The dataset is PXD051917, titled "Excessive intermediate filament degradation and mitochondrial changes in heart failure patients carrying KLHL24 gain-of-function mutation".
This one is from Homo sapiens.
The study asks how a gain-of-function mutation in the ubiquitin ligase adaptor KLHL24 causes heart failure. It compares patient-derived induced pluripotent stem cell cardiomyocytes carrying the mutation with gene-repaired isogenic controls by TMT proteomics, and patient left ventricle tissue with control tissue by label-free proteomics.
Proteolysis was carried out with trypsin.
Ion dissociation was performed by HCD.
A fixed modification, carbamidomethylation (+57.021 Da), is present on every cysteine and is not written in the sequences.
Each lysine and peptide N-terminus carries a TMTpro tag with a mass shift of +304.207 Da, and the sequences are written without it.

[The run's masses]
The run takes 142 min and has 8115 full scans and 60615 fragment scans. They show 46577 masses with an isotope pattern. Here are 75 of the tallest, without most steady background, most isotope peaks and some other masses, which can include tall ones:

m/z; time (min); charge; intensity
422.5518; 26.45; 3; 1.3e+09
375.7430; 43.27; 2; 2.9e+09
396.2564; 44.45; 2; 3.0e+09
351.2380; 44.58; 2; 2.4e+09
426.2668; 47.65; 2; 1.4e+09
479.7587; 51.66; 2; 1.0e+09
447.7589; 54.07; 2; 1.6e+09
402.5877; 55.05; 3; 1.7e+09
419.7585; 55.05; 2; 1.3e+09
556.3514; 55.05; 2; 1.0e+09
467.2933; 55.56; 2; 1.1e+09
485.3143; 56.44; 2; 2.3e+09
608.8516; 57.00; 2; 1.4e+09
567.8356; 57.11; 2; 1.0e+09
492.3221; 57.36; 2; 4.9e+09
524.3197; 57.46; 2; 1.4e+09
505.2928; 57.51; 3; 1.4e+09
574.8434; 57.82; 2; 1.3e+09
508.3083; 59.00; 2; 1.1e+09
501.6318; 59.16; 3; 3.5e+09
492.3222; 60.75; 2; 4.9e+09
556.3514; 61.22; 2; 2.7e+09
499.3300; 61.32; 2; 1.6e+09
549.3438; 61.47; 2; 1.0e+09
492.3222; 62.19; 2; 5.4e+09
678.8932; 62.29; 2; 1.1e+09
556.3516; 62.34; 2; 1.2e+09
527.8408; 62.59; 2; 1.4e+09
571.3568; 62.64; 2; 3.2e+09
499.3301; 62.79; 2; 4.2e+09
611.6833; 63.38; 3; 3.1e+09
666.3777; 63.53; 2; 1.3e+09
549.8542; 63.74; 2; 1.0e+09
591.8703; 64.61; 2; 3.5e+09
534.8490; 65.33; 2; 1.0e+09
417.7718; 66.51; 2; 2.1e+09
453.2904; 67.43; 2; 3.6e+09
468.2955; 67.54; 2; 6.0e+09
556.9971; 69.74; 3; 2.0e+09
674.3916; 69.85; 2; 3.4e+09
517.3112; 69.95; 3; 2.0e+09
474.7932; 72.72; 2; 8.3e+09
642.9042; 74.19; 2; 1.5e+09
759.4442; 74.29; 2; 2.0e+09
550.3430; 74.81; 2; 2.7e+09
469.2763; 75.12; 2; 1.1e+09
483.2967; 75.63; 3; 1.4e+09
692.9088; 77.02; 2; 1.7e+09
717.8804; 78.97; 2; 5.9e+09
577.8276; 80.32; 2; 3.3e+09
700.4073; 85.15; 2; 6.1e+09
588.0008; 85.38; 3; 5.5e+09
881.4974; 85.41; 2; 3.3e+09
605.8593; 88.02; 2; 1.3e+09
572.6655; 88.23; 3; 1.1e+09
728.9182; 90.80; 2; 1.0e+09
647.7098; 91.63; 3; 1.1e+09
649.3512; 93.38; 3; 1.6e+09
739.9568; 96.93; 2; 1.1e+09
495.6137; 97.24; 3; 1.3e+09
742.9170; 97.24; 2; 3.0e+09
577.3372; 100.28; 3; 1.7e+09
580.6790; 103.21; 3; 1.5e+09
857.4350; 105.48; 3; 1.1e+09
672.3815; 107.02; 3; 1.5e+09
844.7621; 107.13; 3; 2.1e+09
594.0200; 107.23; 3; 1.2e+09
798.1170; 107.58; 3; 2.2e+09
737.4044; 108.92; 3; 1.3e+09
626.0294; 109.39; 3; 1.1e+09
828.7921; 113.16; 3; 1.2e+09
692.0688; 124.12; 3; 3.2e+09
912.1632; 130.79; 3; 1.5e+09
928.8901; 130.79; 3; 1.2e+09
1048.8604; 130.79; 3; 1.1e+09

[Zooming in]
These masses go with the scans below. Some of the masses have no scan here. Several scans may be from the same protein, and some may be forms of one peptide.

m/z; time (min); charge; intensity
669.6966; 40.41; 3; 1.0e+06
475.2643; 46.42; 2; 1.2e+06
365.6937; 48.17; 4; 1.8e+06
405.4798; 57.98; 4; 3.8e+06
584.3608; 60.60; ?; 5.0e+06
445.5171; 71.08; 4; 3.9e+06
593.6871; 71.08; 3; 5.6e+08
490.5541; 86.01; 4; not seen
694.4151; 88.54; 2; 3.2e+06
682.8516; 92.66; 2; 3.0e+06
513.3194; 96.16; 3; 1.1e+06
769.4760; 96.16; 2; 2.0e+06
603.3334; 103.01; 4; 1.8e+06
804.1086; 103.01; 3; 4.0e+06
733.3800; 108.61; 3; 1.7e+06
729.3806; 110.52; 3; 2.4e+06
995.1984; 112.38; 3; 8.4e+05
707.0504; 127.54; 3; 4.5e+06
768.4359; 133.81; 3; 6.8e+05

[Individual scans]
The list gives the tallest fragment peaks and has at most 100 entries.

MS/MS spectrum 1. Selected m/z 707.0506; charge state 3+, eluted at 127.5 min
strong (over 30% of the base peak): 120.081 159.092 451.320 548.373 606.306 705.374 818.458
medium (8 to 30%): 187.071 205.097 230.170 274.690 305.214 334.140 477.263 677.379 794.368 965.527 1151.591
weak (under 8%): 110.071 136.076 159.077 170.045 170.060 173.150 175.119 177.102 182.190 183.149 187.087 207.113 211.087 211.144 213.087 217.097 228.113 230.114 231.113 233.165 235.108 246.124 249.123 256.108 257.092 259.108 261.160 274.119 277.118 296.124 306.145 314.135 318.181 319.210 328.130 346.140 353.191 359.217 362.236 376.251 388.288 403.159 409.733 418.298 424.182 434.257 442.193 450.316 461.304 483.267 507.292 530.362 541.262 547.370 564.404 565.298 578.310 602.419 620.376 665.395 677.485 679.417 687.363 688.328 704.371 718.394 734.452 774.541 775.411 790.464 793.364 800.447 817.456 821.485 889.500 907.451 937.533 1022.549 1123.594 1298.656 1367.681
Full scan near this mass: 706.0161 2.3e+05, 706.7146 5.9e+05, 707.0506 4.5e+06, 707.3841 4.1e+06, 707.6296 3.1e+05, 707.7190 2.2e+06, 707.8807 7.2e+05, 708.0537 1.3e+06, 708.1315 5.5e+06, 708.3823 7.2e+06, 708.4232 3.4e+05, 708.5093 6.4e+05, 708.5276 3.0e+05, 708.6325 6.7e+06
Proposed sequence: GDEVIFGEFSWPK (0.99)
From: Parafibromin (CDC73, Q6P1J9)
Identified fragments: [(120.081, "F immonium"), (159.077, "int. GE-CO"), (159.092, "W immonium"), (177.102, "int. FG-CO"), (187.071, "int. GE"), (205.097, "int. FG"), (207.113, "int. FS-CO"), (217.097, "int. FS-H2O"), (233.165, "int. IF-CO"), (235.108, "int. FS"), (246.124, "int. SW-CO"), (249.123, "int. EF-CO"), (256.108, "int. SW-H2O"), (259.108, "int. EF-H2O"), (261.160, "int. IF"), (274.119, "int. SW"), (274.690, "y2^2"), (277.118, "int. EF"), (305.214, "cleaved tag"), (318.181, "int. IFG"), (334.140, "int. FGE"), (359.217, "y3-NH3^2"), (362.236, "b1"), (451.320, "y1"), (477.263, "b2"), (530.362, "y2-H2O"), (548.373, "y2"), (578.310, "a3"), (606.306, "b3"), (677.379, "a4"), (687.363, "b4-H2O"), (705.374, "b4"), (734.452, "y3"), (790.464, "a5"), (800.447, "b5-H2O"), (818.458, "b5"), (821.485, "y4"), (937.533, "a6"), (965.527, "b6"), (1022.549, "b7"), (1123.594, "a8"), (1151.591, "b8"), (1298.656, "b9"), (1367.681, "b10-H2O")]

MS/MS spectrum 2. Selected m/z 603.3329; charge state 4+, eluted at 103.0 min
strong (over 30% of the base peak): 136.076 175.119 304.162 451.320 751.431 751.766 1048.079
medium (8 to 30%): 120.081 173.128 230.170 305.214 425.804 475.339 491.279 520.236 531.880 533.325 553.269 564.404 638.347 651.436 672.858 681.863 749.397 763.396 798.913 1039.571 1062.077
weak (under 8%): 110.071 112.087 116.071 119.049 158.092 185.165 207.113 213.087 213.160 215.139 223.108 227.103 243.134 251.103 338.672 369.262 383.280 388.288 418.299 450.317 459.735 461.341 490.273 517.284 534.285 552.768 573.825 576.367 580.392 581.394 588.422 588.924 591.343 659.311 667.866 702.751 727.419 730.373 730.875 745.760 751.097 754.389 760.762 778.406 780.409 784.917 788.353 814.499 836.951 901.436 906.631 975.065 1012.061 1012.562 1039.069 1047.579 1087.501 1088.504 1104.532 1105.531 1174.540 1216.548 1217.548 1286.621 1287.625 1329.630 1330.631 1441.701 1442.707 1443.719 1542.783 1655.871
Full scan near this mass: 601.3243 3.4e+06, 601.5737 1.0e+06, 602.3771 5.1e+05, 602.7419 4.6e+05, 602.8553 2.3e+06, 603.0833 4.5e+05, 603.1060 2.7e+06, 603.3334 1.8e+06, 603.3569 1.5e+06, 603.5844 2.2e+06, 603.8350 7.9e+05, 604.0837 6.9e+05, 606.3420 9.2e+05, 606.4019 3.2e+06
Proposed sequence: IDTRNELESYAYSLK (0.99)
From: Endoplasmic reticulum chaperone BiP (HSPA5, P11021)
Identified fragments: [(112.087, "R-NH3 immonium"), (136.076, "Y immonium"), (305.214, "cleaved tag"), (418.299, "b1"), (451.320, "y1"), (517.284, "b6^2"), (533.325, "b2"), (564.404, "y2"), (573.825, "b7^2"), (638.347, "b8^2"), (651.436, "y3"), (672.858, "b9-H2O^2"), (681.863, "b9^2"), (754.389, "b10-H2O^2"), (763.396, "b10^2"), (798.913, "b11^2"), (814.499, "y4")]

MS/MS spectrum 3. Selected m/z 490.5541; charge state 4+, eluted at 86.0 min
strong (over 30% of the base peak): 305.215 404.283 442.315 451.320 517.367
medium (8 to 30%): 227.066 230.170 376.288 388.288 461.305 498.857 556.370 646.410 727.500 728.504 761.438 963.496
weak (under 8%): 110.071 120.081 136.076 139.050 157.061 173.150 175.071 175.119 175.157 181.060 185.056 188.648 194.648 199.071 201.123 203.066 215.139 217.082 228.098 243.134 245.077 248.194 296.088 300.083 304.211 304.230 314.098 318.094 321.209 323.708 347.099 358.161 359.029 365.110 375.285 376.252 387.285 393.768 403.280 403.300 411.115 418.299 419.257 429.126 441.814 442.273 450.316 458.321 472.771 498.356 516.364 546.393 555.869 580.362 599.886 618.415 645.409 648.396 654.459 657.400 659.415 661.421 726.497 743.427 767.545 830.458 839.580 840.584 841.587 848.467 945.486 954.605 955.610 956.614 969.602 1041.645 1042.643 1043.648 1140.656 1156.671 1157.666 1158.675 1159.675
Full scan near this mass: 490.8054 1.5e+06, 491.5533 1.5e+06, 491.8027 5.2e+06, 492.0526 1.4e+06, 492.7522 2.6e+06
Proposed sequence: VLEDSDLKK (0.99)
From: Endoplasmic reticulum chaperone BiP (HSPA5, P11021)
Identified fragments: [(175.071, "int. DS-CO"), (185.056, "int. DS-H2O"), (203.066, "int. DS"), (215.139, "int. LE-CO"), (217.082, "int. ED-CO"), (227.066, "int. ED-H2O"), (243.134, "int. LE"), (245.077, "int. ED"), (300.083, "int. DSD-H2O"), (305.215, "cleaved tag"), (318.094, "int. DSD"), (358.161, "int. LED"), (376.288, "a1"), (404.283, "b1"), (442.315, "y2^2"), (451.320, "y1"), (498.857, "y3^2"), (517.367, "b2"), (546.393, "int. LK"), (556.370, "y4^2"), (599.886, "y5^2"), (618.415, "a3"), (646.410, "b3"), (648.396, "y6-H2O^2"), (657.400, "y6^2"), (661.421, "int. DLK"), (743.427, "b4-H2O"), (761.438, "b4"), (830.458, "b5-H2O"), (848.467, "b5"), (945.486, "b6-H2O"), (963.496, "b6")]

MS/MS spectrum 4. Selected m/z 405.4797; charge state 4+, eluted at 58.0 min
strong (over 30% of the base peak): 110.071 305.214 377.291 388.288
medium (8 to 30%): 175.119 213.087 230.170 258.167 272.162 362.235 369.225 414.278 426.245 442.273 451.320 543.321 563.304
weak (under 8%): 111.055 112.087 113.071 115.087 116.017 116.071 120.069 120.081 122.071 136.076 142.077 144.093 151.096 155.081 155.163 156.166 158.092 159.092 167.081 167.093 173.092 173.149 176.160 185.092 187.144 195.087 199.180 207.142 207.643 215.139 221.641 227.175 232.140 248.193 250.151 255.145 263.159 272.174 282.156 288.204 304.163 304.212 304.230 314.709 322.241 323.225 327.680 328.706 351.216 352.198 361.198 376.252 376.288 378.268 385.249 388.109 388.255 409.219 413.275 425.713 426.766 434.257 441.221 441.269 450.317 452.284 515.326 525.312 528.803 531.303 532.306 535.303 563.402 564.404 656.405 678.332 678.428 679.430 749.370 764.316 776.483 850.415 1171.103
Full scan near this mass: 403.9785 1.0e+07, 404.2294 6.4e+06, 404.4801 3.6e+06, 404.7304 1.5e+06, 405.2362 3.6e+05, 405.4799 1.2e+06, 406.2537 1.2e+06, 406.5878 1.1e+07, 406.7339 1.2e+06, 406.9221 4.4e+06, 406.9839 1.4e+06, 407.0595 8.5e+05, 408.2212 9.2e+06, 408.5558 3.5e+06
Proposed sequence: THLLTADHGPPR (0.99)
From: UPF0598 protein C8orf82 (C8orf82, Q6P1X6)
Identified fragments: [(110.071, "H immonium"), (112.087, "R-NH3 immonium"), (158.092, "y1-NH3"), (175.119, "y1"), (255.145, "y2-NH3"), (263.159, "b2-H2O^2"), (272.162, "b2^2"), (272.174, "y2"), (282.156, "y5^2"), (305.214, "cleaved tag"), (328.706, "b3^2"), (351.216, "y3-H2O"), (352.198, "y3-NH3"), (369.225, "y3"), (378.268, "a1"), (385.249, "b4^2"), (409.219, "y4-NH3"), (425.713, "y8^2"), (426.245, "y4"), (426.766, "b5-H2O^2"), (515.326, "a2"), (525.312, "b2-H2O"), (528.803, "b7^2"), (543.321, "b2"), (563.304, "y5"), (656.405, "b3"), (678.332, "y6"), (749.370, "y7"), (850.415, "y8")]

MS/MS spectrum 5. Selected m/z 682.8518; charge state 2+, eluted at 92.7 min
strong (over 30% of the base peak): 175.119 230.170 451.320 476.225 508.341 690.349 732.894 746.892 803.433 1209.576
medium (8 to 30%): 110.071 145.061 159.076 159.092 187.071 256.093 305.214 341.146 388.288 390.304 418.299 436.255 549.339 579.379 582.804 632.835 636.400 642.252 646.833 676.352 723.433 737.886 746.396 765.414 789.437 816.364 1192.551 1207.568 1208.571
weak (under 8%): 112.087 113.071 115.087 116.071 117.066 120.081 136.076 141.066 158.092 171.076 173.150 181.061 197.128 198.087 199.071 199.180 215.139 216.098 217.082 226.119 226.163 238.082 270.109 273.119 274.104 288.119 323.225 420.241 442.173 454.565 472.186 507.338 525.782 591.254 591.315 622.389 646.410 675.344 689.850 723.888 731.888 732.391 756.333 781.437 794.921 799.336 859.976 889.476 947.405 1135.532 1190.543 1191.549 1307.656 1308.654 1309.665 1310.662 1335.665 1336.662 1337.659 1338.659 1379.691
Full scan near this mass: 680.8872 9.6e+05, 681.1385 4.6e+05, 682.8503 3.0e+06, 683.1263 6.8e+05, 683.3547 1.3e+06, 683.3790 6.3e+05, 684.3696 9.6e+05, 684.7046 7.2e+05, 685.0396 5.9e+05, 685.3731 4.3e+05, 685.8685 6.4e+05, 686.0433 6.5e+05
Proposed sequence: LMPQDWDR (0.98)
From: Parafibromin (CDC73, Q6P1J9)
Identified fragments: [(112.087, "R-NH3 immonium"), (158.092, "y1-NH3"), (159.092, "W immonium"), (175.119, "y1"), (273.119, "y2-NH3"), (305.214, "cleaved tag"), (390.304, "a1"), (418.299, "b1"), (476.225, "y3"), (549.339, "b2"), (591.254, "y4"), (799.336, "y6-NH3"), (816.364, "y6"), (889.476, "b5"), (947.405, "y7")]

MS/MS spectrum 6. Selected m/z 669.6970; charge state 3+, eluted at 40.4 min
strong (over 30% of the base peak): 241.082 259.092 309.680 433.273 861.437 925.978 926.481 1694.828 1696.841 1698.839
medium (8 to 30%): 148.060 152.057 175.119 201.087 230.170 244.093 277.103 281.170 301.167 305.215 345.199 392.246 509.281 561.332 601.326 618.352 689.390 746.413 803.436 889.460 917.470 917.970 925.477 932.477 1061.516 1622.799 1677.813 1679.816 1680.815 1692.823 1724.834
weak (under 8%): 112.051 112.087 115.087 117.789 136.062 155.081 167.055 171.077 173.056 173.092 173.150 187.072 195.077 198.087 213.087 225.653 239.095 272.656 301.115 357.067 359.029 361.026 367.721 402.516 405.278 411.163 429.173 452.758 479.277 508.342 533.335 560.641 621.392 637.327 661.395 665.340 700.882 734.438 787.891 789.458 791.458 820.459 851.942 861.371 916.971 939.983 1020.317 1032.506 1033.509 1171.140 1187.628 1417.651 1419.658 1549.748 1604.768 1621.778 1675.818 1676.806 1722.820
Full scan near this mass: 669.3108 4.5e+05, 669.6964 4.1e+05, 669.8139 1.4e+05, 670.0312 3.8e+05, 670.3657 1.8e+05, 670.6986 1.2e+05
Proposed sequence: SSQGRP(+15.99)GP(+15.99)P(+15.99)GP(+15.99)P(+15.99)GK (0.40)
From: Collagen alpha-1(XXII) chain (COL22A1, Q8NFW1), if the peptide is right
Identified fragments: [(112.087, "R-NH3 immonium"), (305.215, "cleaved tag"), (367.721, "y4^2"), (392.246, "b1"), (452.758, "y6^2"), (479.277, "b2"), (508.342, "y2"), (509.281, "y7^2"), (621.392, "y3"), (637.327, "b10^2"), (700.882, "y11^2"), (734.438, "y4"), (791.458, "y5"), (803.436, "b5-NH3"), (820.459, "b5"), (1187.628, "y9")]

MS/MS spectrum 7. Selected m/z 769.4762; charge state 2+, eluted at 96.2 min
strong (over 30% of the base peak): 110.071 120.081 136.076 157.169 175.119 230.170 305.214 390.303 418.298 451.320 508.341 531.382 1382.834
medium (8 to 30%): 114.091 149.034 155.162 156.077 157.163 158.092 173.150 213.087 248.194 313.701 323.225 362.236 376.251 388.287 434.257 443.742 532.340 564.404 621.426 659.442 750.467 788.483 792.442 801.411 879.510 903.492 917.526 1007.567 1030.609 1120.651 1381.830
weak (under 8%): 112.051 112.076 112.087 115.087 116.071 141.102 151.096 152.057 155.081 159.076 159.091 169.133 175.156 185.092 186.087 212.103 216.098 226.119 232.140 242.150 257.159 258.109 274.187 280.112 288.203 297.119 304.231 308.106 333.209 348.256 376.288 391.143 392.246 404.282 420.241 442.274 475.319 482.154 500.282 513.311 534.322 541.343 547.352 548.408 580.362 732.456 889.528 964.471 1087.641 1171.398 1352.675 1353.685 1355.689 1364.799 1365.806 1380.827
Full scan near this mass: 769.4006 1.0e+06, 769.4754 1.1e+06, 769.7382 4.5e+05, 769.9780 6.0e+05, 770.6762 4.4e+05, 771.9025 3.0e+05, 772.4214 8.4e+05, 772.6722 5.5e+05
Proposed sequence: LIQEELGK (0.99)
From: Collagen alpha-1(XXII) chain (COL22A1, Q8NFW1)
Identified fragments: [(305.214, "cleaved tag"), (390.303, "a1"), (418.298, "b1"), (451.320, "y1"), (508.341, "y2"), (531.382, "b2"), (621.426, "y3"), (659.442, "b3"), (732.456, "y4-H2O"), (750.467, "y4"), (788.483, "b4"), (879.510, "y5"), (889.528, "a5"), (917.526, "b5"), (1007.567, "y6"), (1030.609, "b6"), (1087.641, "b7"), (1120.651, "y7")]

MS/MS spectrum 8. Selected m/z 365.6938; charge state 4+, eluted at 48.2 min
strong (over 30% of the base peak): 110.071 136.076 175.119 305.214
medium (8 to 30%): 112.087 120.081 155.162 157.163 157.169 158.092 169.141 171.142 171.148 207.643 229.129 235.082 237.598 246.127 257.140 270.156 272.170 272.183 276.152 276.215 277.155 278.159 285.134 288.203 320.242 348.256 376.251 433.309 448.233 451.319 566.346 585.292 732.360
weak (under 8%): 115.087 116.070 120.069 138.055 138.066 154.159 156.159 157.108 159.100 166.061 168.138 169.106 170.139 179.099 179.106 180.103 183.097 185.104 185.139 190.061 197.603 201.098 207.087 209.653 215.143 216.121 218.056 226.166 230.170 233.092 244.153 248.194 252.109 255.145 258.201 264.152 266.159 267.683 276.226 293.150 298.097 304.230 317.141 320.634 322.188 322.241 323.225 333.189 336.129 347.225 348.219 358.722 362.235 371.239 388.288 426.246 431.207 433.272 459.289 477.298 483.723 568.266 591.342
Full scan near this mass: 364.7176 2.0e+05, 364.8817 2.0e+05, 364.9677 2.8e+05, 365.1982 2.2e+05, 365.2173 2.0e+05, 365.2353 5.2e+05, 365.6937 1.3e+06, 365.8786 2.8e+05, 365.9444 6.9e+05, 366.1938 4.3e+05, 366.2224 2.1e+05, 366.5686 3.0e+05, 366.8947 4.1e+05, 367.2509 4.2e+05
Proposed sequence: ATNHFHCIR (0.99)
From: Zinc finger protein castor homolog 1 (CASZ1, Q86V15)
Identified fragments: [(110.071, "H immonium"), (112.087, "R-NH3 immonium"), (120.081, "F immonium"), (157.108, "y1-H2O"), (158.092, "y1-NH3"), (175.119, "y1"), (288.203, "y2"), (293.150, "y4^2"), (305.214, "cleaved tag"), (348.256, "a1"), (376.251, "b1"), (431.207, "y3-NH3"), (448.233, "y3"), (459.289, "b2-H2O"), (477.298, "b2"), (483.723, "y7-NH3^2"), (568.266, "y4-NH3"), (585.292, "y4"), (591.342, "b3"), (732.360, "y5")]

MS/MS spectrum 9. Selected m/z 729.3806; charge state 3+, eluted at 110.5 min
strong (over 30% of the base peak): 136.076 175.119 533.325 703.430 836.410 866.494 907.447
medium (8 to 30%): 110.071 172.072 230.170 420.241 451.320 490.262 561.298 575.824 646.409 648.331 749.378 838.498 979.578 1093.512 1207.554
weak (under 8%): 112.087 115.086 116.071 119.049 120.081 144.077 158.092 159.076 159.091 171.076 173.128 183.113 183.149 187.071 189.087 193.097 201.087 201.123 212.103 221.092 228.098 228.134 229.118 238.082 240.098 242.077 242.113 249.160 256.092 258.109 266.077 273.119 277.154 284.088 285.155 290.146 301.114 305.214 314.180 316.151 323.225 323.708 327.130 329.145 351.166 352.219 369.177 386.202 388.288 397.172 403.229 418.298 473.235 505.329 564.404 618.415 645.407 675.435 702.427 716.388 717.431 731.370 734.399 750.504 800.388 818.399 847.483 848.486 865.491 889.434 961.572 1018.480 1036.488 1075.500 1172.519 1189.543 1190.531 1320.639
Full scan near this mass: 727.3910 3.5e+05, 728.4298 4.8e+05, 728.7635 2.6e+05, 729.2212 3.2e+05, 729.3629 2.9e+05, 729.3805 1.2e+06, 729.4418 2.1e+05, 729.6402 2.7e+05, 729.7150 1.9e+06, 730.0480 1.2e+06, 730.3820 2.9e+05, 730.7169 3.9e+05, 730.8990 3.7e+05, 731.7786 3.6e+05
Proposed sequence: DLLGYLNGEASTSASIDR (0.99)
From: Parafibromin (CDC73, Q6P1J9)
Identified fragments: [(112.087, "R-NH3 immonium"), (136.076, "Y immonium"), (144.077, "int. NG-CO"), (158.092, "y1-NH3"), (159.076, "int. AS"), (171.076, "int. ST-H2O"), (172.072, "int. NG"), (173.128, "int. SI-CO"), (175.119, "y1"), (183.113, "int. SI-H2O"), (187.071, "int. GE"), (189.087, "int. ST"), (193.097, "int. GY-CO"), (201.087, "int. EA"), (201.123, "int. SI"), (221.092, "int. GY"), (228.134, "int. LN"), (229.118, "int. ID"), (240.098, "int. GEA-H2O"), (249.160, "int. YL-CO"), (258.109, "int. GEA"), (273.119, "y2-NH3"), (277.154, "int. YL"), (285.155, "int. LNG"), (290.146, "y2"), (301.114, "int. NGE"), (305.214, "cleaved tag"), (316.151, "int. SID"), (386.202, "y3-NH3"), (403.229, "y3"), (420.241, "b1"), (473.235, "y4-NH3"), (490.262, "y4"), (505.329, "a2"), (533.325, "b2"), (561.298, "y5"), (618.415, "a3"), (646.409, "b3"), (648.331, "y6"), (675.435, "a4"), (703.430, "b4"), (731.370, "y7-H2O"), (749.378, "y7"), (818.399, "y8-H2O"), (836.410, "y8"), (838.498, "a5"), (848.486, "b5-H2O"), (866.494, "b5"), (889.434, "y9-H2O"), (907.447, "y9"), (961.572, "b6-H2O"), (979.578, "b6"), (1018.480, "y10-H2O"), (1036.488, "y10"), (1075.500, "y11-H2O"), (1093.512, "y11"), (1189.543, "y12-H2O"), (1190.531, "y12-NH3"), (1207.554, "y12"), (1320.639, "y13")]

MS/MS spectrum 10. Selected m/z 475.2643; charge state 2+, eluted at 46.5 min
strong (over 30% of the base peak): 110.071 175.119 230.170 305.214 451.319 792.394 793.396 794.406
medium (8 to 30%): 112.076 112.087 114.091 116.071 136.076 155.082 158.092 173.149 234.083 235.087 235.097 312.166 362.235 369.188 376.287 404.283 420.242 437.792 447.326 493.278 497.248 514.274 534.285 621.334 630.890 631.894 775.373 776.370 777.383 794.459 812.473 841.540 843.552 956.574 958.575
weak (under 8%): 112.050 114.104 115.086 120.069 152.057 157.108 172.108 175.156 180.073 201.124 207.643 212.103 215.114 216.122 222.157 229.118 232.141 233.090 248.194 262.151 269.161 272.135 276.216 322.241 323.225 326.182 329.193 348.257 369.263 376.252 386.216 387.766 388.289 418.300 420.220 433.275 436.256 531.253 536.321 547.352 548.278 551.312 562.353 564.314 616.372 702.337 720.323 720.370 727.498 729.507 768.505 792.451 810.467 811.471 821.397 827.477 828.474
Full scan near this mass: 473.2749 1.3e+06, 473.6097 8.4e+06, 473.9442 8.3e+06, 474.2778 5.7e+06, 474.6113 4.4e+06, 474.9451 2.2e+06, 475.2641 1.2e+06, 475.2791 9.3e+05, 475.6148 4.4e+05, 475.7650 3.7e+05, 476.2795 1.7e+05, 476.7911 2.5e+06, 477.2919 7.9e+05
Proposed sequence: MGAGGPR (0.90)
From: Monocarboxylate transporter 3 (SLC16A8, O95907)
Identified fragments: [(112.087, "R-NH3 immonium"), (157.108, "y1-H2O"), (158.092, "y1-NH3"), (175.119, "y1"), (305.214, "cleaved tag"), (312.166, "y3-NH3"), (329.193, "y3"), (369.188, "y4-NH3"), (386.216, "y4"), (436.256, "b1"), (493.278, "b2"), (497.248, "y6-NH3"), (514.274, "y6"), (536.321, "a3"), (564.314, "b3"), (621.334, "b4")]

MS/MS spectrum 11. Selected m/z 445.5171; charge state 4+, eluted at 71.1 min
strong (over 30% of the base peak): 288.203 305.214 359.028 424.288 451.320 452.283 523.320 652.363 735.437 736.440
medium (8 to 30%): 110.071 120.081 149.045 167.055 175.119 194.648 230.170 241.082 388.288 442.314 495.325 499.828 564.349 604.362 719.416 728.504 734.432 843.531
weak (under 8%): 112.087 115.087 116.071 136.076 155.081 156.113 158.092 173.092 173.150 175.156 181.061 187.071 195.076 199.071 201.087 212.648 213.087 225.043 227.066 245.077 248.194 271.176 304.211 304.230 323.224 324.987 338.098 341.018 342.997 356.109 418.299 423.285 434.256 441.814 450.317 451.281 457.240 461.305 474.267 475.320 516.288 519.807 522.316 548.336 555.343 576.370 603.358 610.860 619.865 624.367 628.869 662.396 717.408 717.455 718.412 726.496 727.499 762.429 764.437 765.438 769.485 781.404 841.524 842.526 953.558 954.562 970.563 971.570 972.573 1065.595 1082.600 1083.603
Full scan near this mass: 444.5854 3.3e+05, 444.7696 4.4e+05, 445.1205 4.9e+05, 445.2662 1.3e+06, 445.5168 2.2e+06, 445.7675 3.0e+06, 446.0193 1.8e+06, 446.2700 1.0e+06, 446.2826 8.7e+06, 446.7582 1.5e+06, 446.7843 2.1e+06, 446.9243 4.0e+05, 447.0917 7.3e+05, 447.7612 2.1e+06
Proposed sequence: FAEEDKK (0.99)
From: Endoplasmic reticulum chaperone BiP (HSPA5, P11021)
Identified fragments: [(120.081, "F immonium"), (305.214, "cleaved tag"), (424.288, "a1"), (442.314, "y2^2"), (451.320, "y1"), (452.283, "b1"), (495.325, "a2"), (499.828, "y3^2"), (523.320, "b2"), (555.343, "y4-H2O^2"), (564.349, "y4^2"), (619.865, "y5-H2O^2"), (624.367, "a3"), (628.869, "y5^2"), (652.363, "b3"), (781.404, "b4")]

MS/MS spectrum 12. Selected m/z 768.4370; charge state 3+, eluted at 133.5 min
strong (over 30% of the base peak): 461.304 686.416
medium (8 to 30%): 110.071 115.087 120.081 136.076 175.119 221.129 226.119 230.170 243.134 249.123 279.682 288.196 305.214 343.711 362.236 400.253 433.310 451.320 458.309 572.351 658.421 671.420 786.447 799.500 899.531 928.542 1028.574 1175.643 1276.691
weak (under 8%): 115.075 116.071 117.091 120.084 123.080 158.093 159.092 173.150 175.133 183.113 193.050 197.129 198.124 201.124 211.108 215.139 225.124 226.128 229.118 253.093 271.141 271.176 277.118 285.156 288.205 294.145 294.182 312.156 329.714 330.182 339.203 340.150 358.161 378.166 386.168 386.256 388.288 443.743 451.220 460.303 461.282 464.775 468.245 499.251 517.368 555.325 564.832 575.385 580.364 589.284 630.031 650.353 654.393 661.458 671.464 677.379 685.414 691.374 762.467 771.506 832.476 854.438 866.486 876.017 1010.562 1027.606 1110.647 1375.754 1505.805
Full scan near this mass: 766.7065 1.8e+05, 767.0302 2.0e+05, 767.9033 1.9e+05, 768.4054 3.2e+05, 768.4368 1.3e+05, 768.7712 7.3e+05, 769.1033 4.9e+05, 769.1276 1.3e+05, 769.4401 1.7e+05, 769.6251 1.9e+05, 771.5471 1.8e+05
Proposed sequence: GVPQIEVTFEIDVNGILR (0.99)
From: Endoplasmic reticulum chaperone BiP (HSPA5, P11021)
Identified fragments: [(120.081, "F immonium"), (158.093, "y1-NH3"), (175.119, "y1"), (183.113, "int. VT-H2O"), (197.129, "int. VP"), (198.124, "int. PQ-CO"), (201.124, "int. VT"), (211.108, "int. EV-H2O"), (215.139, "int. IE-CO"), (221.129, "int. TF-CO"), (225.124, "int. IE-H2O"), (226.119, "int. PQ"), (229.118, "int. EV"), (243.134, "int. IE"), (249.123, "int. TF"), (271.141, "int. VNG"), (271.176, "y2-NH3"), (277.118, "int. FE"), (285.156, "int. NGI"), (288.205, "y2"), (305.214, "cleaved tag"), (339.203, "int. PQI"), (340.150, "int. EID-H2O"), (358.161, "int. EID"), (362.236, "b1"), (378.166, "int. TFE"), (386.168, "int. DVNG"), (433.310, "a2"), (458.309, "y4"), (461.304, "b2"), (468.245, "int. PQIE"), (555.325, "y5-NH3"), (572.351, "y5"), (654.393, "y6-NH3"), (658.421, "a4"), (671.420, "y6"), (686.416, "b4"), (771.506, "a5"), (786.447, "y7"), (799.500, "b5"), (899.531, "y8"), (928.542, "b6"), (1010.562, "y9-H2O"), (1027.606, "b7"), (1028.574, "y9"), (1110.647, "b8-H2O"), (1175.643, "y10"), (1276.691, "y11"), (1375.754, "y12")]

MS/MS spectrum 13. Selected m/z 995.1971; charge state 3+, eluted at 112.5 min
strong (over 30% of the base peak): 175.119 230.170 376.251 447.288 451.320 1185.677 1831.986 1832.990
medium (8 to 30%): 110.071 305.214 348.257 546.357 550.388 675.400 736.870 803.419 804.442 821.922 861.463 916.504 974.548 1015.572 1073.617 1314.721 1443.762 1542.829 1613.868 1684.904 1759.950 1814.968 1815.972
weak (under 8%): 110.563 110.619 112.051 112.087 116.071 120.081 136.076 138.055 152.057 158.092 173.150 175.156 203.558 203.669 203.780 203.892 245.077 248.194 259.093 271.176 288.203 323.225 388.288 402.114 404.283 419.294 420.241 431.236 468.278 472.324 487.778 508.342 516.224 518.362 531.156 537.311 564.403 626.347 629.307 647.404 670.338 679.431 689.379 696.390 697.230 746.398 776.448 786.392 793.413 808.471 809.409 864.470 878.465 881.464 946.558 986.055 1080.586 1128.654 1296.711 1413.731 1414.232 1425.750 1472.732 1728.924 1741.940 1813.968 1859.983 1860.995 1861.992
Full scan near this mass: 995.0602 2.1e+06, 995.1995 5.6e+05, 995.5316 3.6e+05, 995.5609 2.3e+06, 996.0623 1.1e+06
Proposed sequence: YSDRPTTAFELGLFGSQEEVK at M+1 (0.90)
From: Collagen alpha-1(XXII) chain (COL22A1, Q8NFW1)
Identified fragments: [(112.087, "R-NH3 immonium"), (120.081, "F immonium"), (136.076, "Y immonium"), (305.214, "cleaved tag"), (451.320, "y1"), (468.278, "b1"), (550.388, "y2"), (670.338, "b3"), (679.431, "y3"), (736.870, "b10^2"), (793.413, "b11^2"), (808.471, "y4"), (809.409, "b4-NH3"), (821.922, "b12^2"), (878.465, "b13^2"), (1080.586, "y7"), (1472.732, "b10")]

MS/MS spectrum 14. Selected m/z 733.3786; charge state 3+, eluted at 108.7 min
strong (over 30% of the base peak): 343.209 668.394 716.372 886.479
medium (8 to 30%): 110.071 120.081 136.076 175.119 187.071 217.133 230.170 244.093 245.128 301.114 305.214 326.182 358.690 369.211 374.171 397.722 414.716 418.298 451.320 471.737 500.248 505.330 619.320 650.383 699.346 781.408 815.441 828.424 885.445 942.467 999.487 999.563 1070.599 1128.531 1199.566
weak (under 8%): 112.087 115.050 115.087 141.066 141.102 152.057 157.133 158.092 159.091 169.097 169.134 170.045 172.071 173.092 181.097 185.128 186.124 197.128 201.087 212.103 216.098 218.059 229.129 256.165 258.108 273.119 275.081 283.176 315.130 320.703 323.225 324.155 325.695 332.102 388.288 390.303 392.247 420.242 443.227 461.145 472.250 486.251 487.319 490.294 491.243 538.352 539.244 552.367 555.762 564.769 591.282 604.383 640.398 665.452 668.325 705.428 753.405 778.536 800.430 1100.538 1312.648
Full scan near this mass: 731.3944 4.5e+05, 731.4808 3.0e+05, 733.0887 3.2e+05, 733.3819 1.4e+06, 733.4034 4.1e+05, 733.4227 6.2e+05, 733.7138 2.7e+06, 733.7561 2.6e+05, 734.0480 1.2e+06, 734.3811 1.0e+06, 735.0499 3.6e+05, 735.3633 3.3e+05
Proposed sequence: LSYCGGGEALAVPFEPAR (0.99)
From: UPF0598 protein C8orf82 (C8orf82, Q6P1X6)
Identified fragments: [(112.087, "R-NH3 immonium"), (115.050, "int. GG"), (120.081, "F immonium"), (136.076, "Y immonium"), (141.102, "int. PA-CO"), (157.133, "int. AL-CO"), (158.092, "y1-NH3"), (169.097, "int. PA"), (169.134, "int. VP-CO"), (172.071, "int. GGG"), (173.092, "int. EA-CO"), (175.119, "y1"), (185.128, "int. AL"), (187.071, "int. GE"), (197.128, "int. VP"), (201.087, "int. EA"), (217.133, "int. PF-CO"), (218.059, "int. CG"), (229.129, "y2-NH3"), (244.093, "int. GGE"), (245.128, "int. PF"), (256.165, "int. ALA"), (258.108, "int. GEA"), (275.081, "int. CGG"), (301.114, "int. GGGE"), (305.214, "cleaved tag"), (315.130, "int. GGEA"), (326.182, "y3-NH3"), (332.102, "int. CGGG"), (343.209, "y3"), (358.690, "y6^2"), (374.171, "int. PFE"), (390.303, "a1"), (418.298, "b1"), (472.250, "y4"), (487.319, "b2-H2O"), (505.330, "b2"), (619.320, "y5"), (640.398, "a3"), (650.383, "b3-H2O"), (668.394, "b3"), (699.346, "y6-NH3"), (716.372, "y6"), (800.430, "a4"), (815.441, "y7"), (828.424, "b4"), (885.445, "b5"), (886.479, "y8"), (942.467, "b6"), (999.487, "b7"), (999.563, "y9"), (1070.599, "y10"), (1100.538, "a8"), (1128.531, "b8"), (1199.566, "b9"), (1312.648, "b10")]

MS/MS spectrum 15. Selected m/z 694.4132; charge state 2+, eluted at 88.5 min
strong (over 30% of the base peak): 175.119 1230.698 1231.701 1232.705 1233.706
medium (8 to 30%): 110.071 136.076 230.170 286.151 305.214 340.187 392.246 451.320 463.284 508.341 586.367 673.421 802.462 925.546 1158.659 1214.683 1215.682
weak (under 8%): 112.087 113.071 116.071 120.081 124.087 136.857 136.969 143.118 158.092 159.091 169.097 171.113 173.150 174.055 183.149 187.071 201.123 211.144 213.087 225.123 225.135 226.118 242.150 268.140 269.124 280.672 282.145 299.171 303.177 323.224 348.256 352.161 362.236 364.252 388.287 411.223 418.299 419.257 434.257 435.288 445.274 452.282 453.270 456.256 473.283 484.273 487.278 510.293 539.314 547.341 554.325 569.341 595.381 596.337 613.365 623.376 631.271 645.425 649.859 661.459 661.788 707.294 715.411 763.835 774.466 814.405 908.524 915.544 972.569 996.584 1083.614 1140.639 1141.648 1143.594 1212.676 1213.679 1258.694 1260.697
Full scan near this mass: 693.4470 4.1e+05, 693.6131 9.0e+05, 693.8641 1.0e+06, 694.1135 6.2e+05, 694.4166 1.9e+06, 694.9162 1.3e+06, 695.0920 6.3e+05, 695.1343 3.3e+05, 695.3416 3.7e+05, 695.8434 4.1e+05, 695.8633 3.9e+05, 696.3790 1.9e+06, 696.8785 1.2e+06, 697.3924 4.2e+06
Proposed sequence: SAPLEIGLQR (0.99)
From: Parafibromin (CDC73, Q6P1J9)
Identified fragments: [(112.087, "R-NH3 immonium"), (158.092, "y1-NH3"), (175.119, "y1"), (286.151, "y2-NH3"), (299.171, "int. GLQ"), (303.177, "y2"), (305.214, "cleaved tag"), (340.187, "int. PLE"), (364.252, "a1"), (392.246, "b1"), (411.223, "int. APLE"), (435.288, "a2"), (445.274, "b2-H2O"), (453.270, "int. PLEI"), (456.256, "y4-NH3"), (463.284, "b2"), (473.283, "y4"), (510.293, "int. PLEIG"), (569.341, "y5-NH3"), (586.367, "y5"), (623.376, "int. PLEIGL"), (645.425, "a4"), (673.421, "b4"), (715.411, "y6"), (774.466, "a5"), (802.462, "b5"), (908.524, "y8-NH3"), (915.544, "b6"), (925.546, "y8"), (972.569, "b7"), (996.584, "y9")]

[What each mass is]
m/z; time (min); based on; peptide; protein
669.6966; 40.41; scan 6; SSQGRP(+15.99)GP(+15.99)P(+15.99)GP(+15.99)P(+15.99)GK (only a guess); COL22A1, if the peptide is right
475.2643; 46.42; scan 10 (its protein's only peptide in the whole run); MGAGGPR; SLC16A8 (rests on one peptide)
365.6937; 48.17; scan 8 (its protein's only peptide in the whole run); ATNHFHCIR; CASZ1 (rests on one peptide)
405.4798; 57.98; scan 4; THLLTADHGPPR; C8orf82
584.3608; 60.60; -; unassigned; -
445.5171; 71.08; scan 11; FAEEDKK; HSPA5
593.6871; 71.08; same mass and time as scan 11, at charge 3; FAEEDKK; HSPA5
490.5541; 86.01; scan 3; VLEDSDLKK; HSPA5
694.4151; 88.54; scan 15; SAPLEIGLQR; CDC73
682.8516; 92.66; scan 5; LMPQDWDR; CDC73
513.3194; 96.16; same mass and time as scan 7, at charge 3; LIQEELGK; COL22A1
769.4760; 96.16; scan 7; LIQEELGK; COL22A1
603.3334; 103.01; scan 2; IDTRNELESYAYSLK; HSPA5
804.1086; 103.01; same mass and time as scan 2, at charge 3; IDTRNELESYAYSLK; HSPA5
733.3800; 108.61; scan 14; LSYCGGGEALAVPFEPAR; C8orf82
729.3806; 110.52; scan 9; DLLGYLNGEASTSASIDR; CDC73
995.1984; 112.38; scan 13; YSDRPTTAFELGLFGSQEEVK at M+1; COL22A1
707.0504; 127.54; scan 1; GDEVIFGEFSWPK; CDC73
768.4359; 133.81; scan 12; GVPQIEVTFEIDVNGILR; HSPA5

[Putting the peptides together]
- Scans 1, 5, 9 and 15: 4 peptides of Parafibromin (CDC73, Q6P1J9). These scans cover residues 22-34, 93-120 and 434-441 of its 531 residues.
- Scans 2, 3, 11 and 12: 4 peptides of Endoplasmic reticulum chaperone BiP (HSPA5, P11021). These scans cover residues 345-353, 493-510, 548-554 and 559-573 of its 654 residues.
- Scans 4 and 14: 2 peptides of UPF0598 protein C8orf82 (C8orf82, Q6P1X6). These scans cover residues 115-144 of its 216 residues.
- Scans 7 and 13: 2 peptides of Collagen alpha-1(XXII) chain (COL22A1, Q8NFW1). These scans cover residues 82-102 and 1467-1474 of its 1626 residues. Scan 6 may belong here too.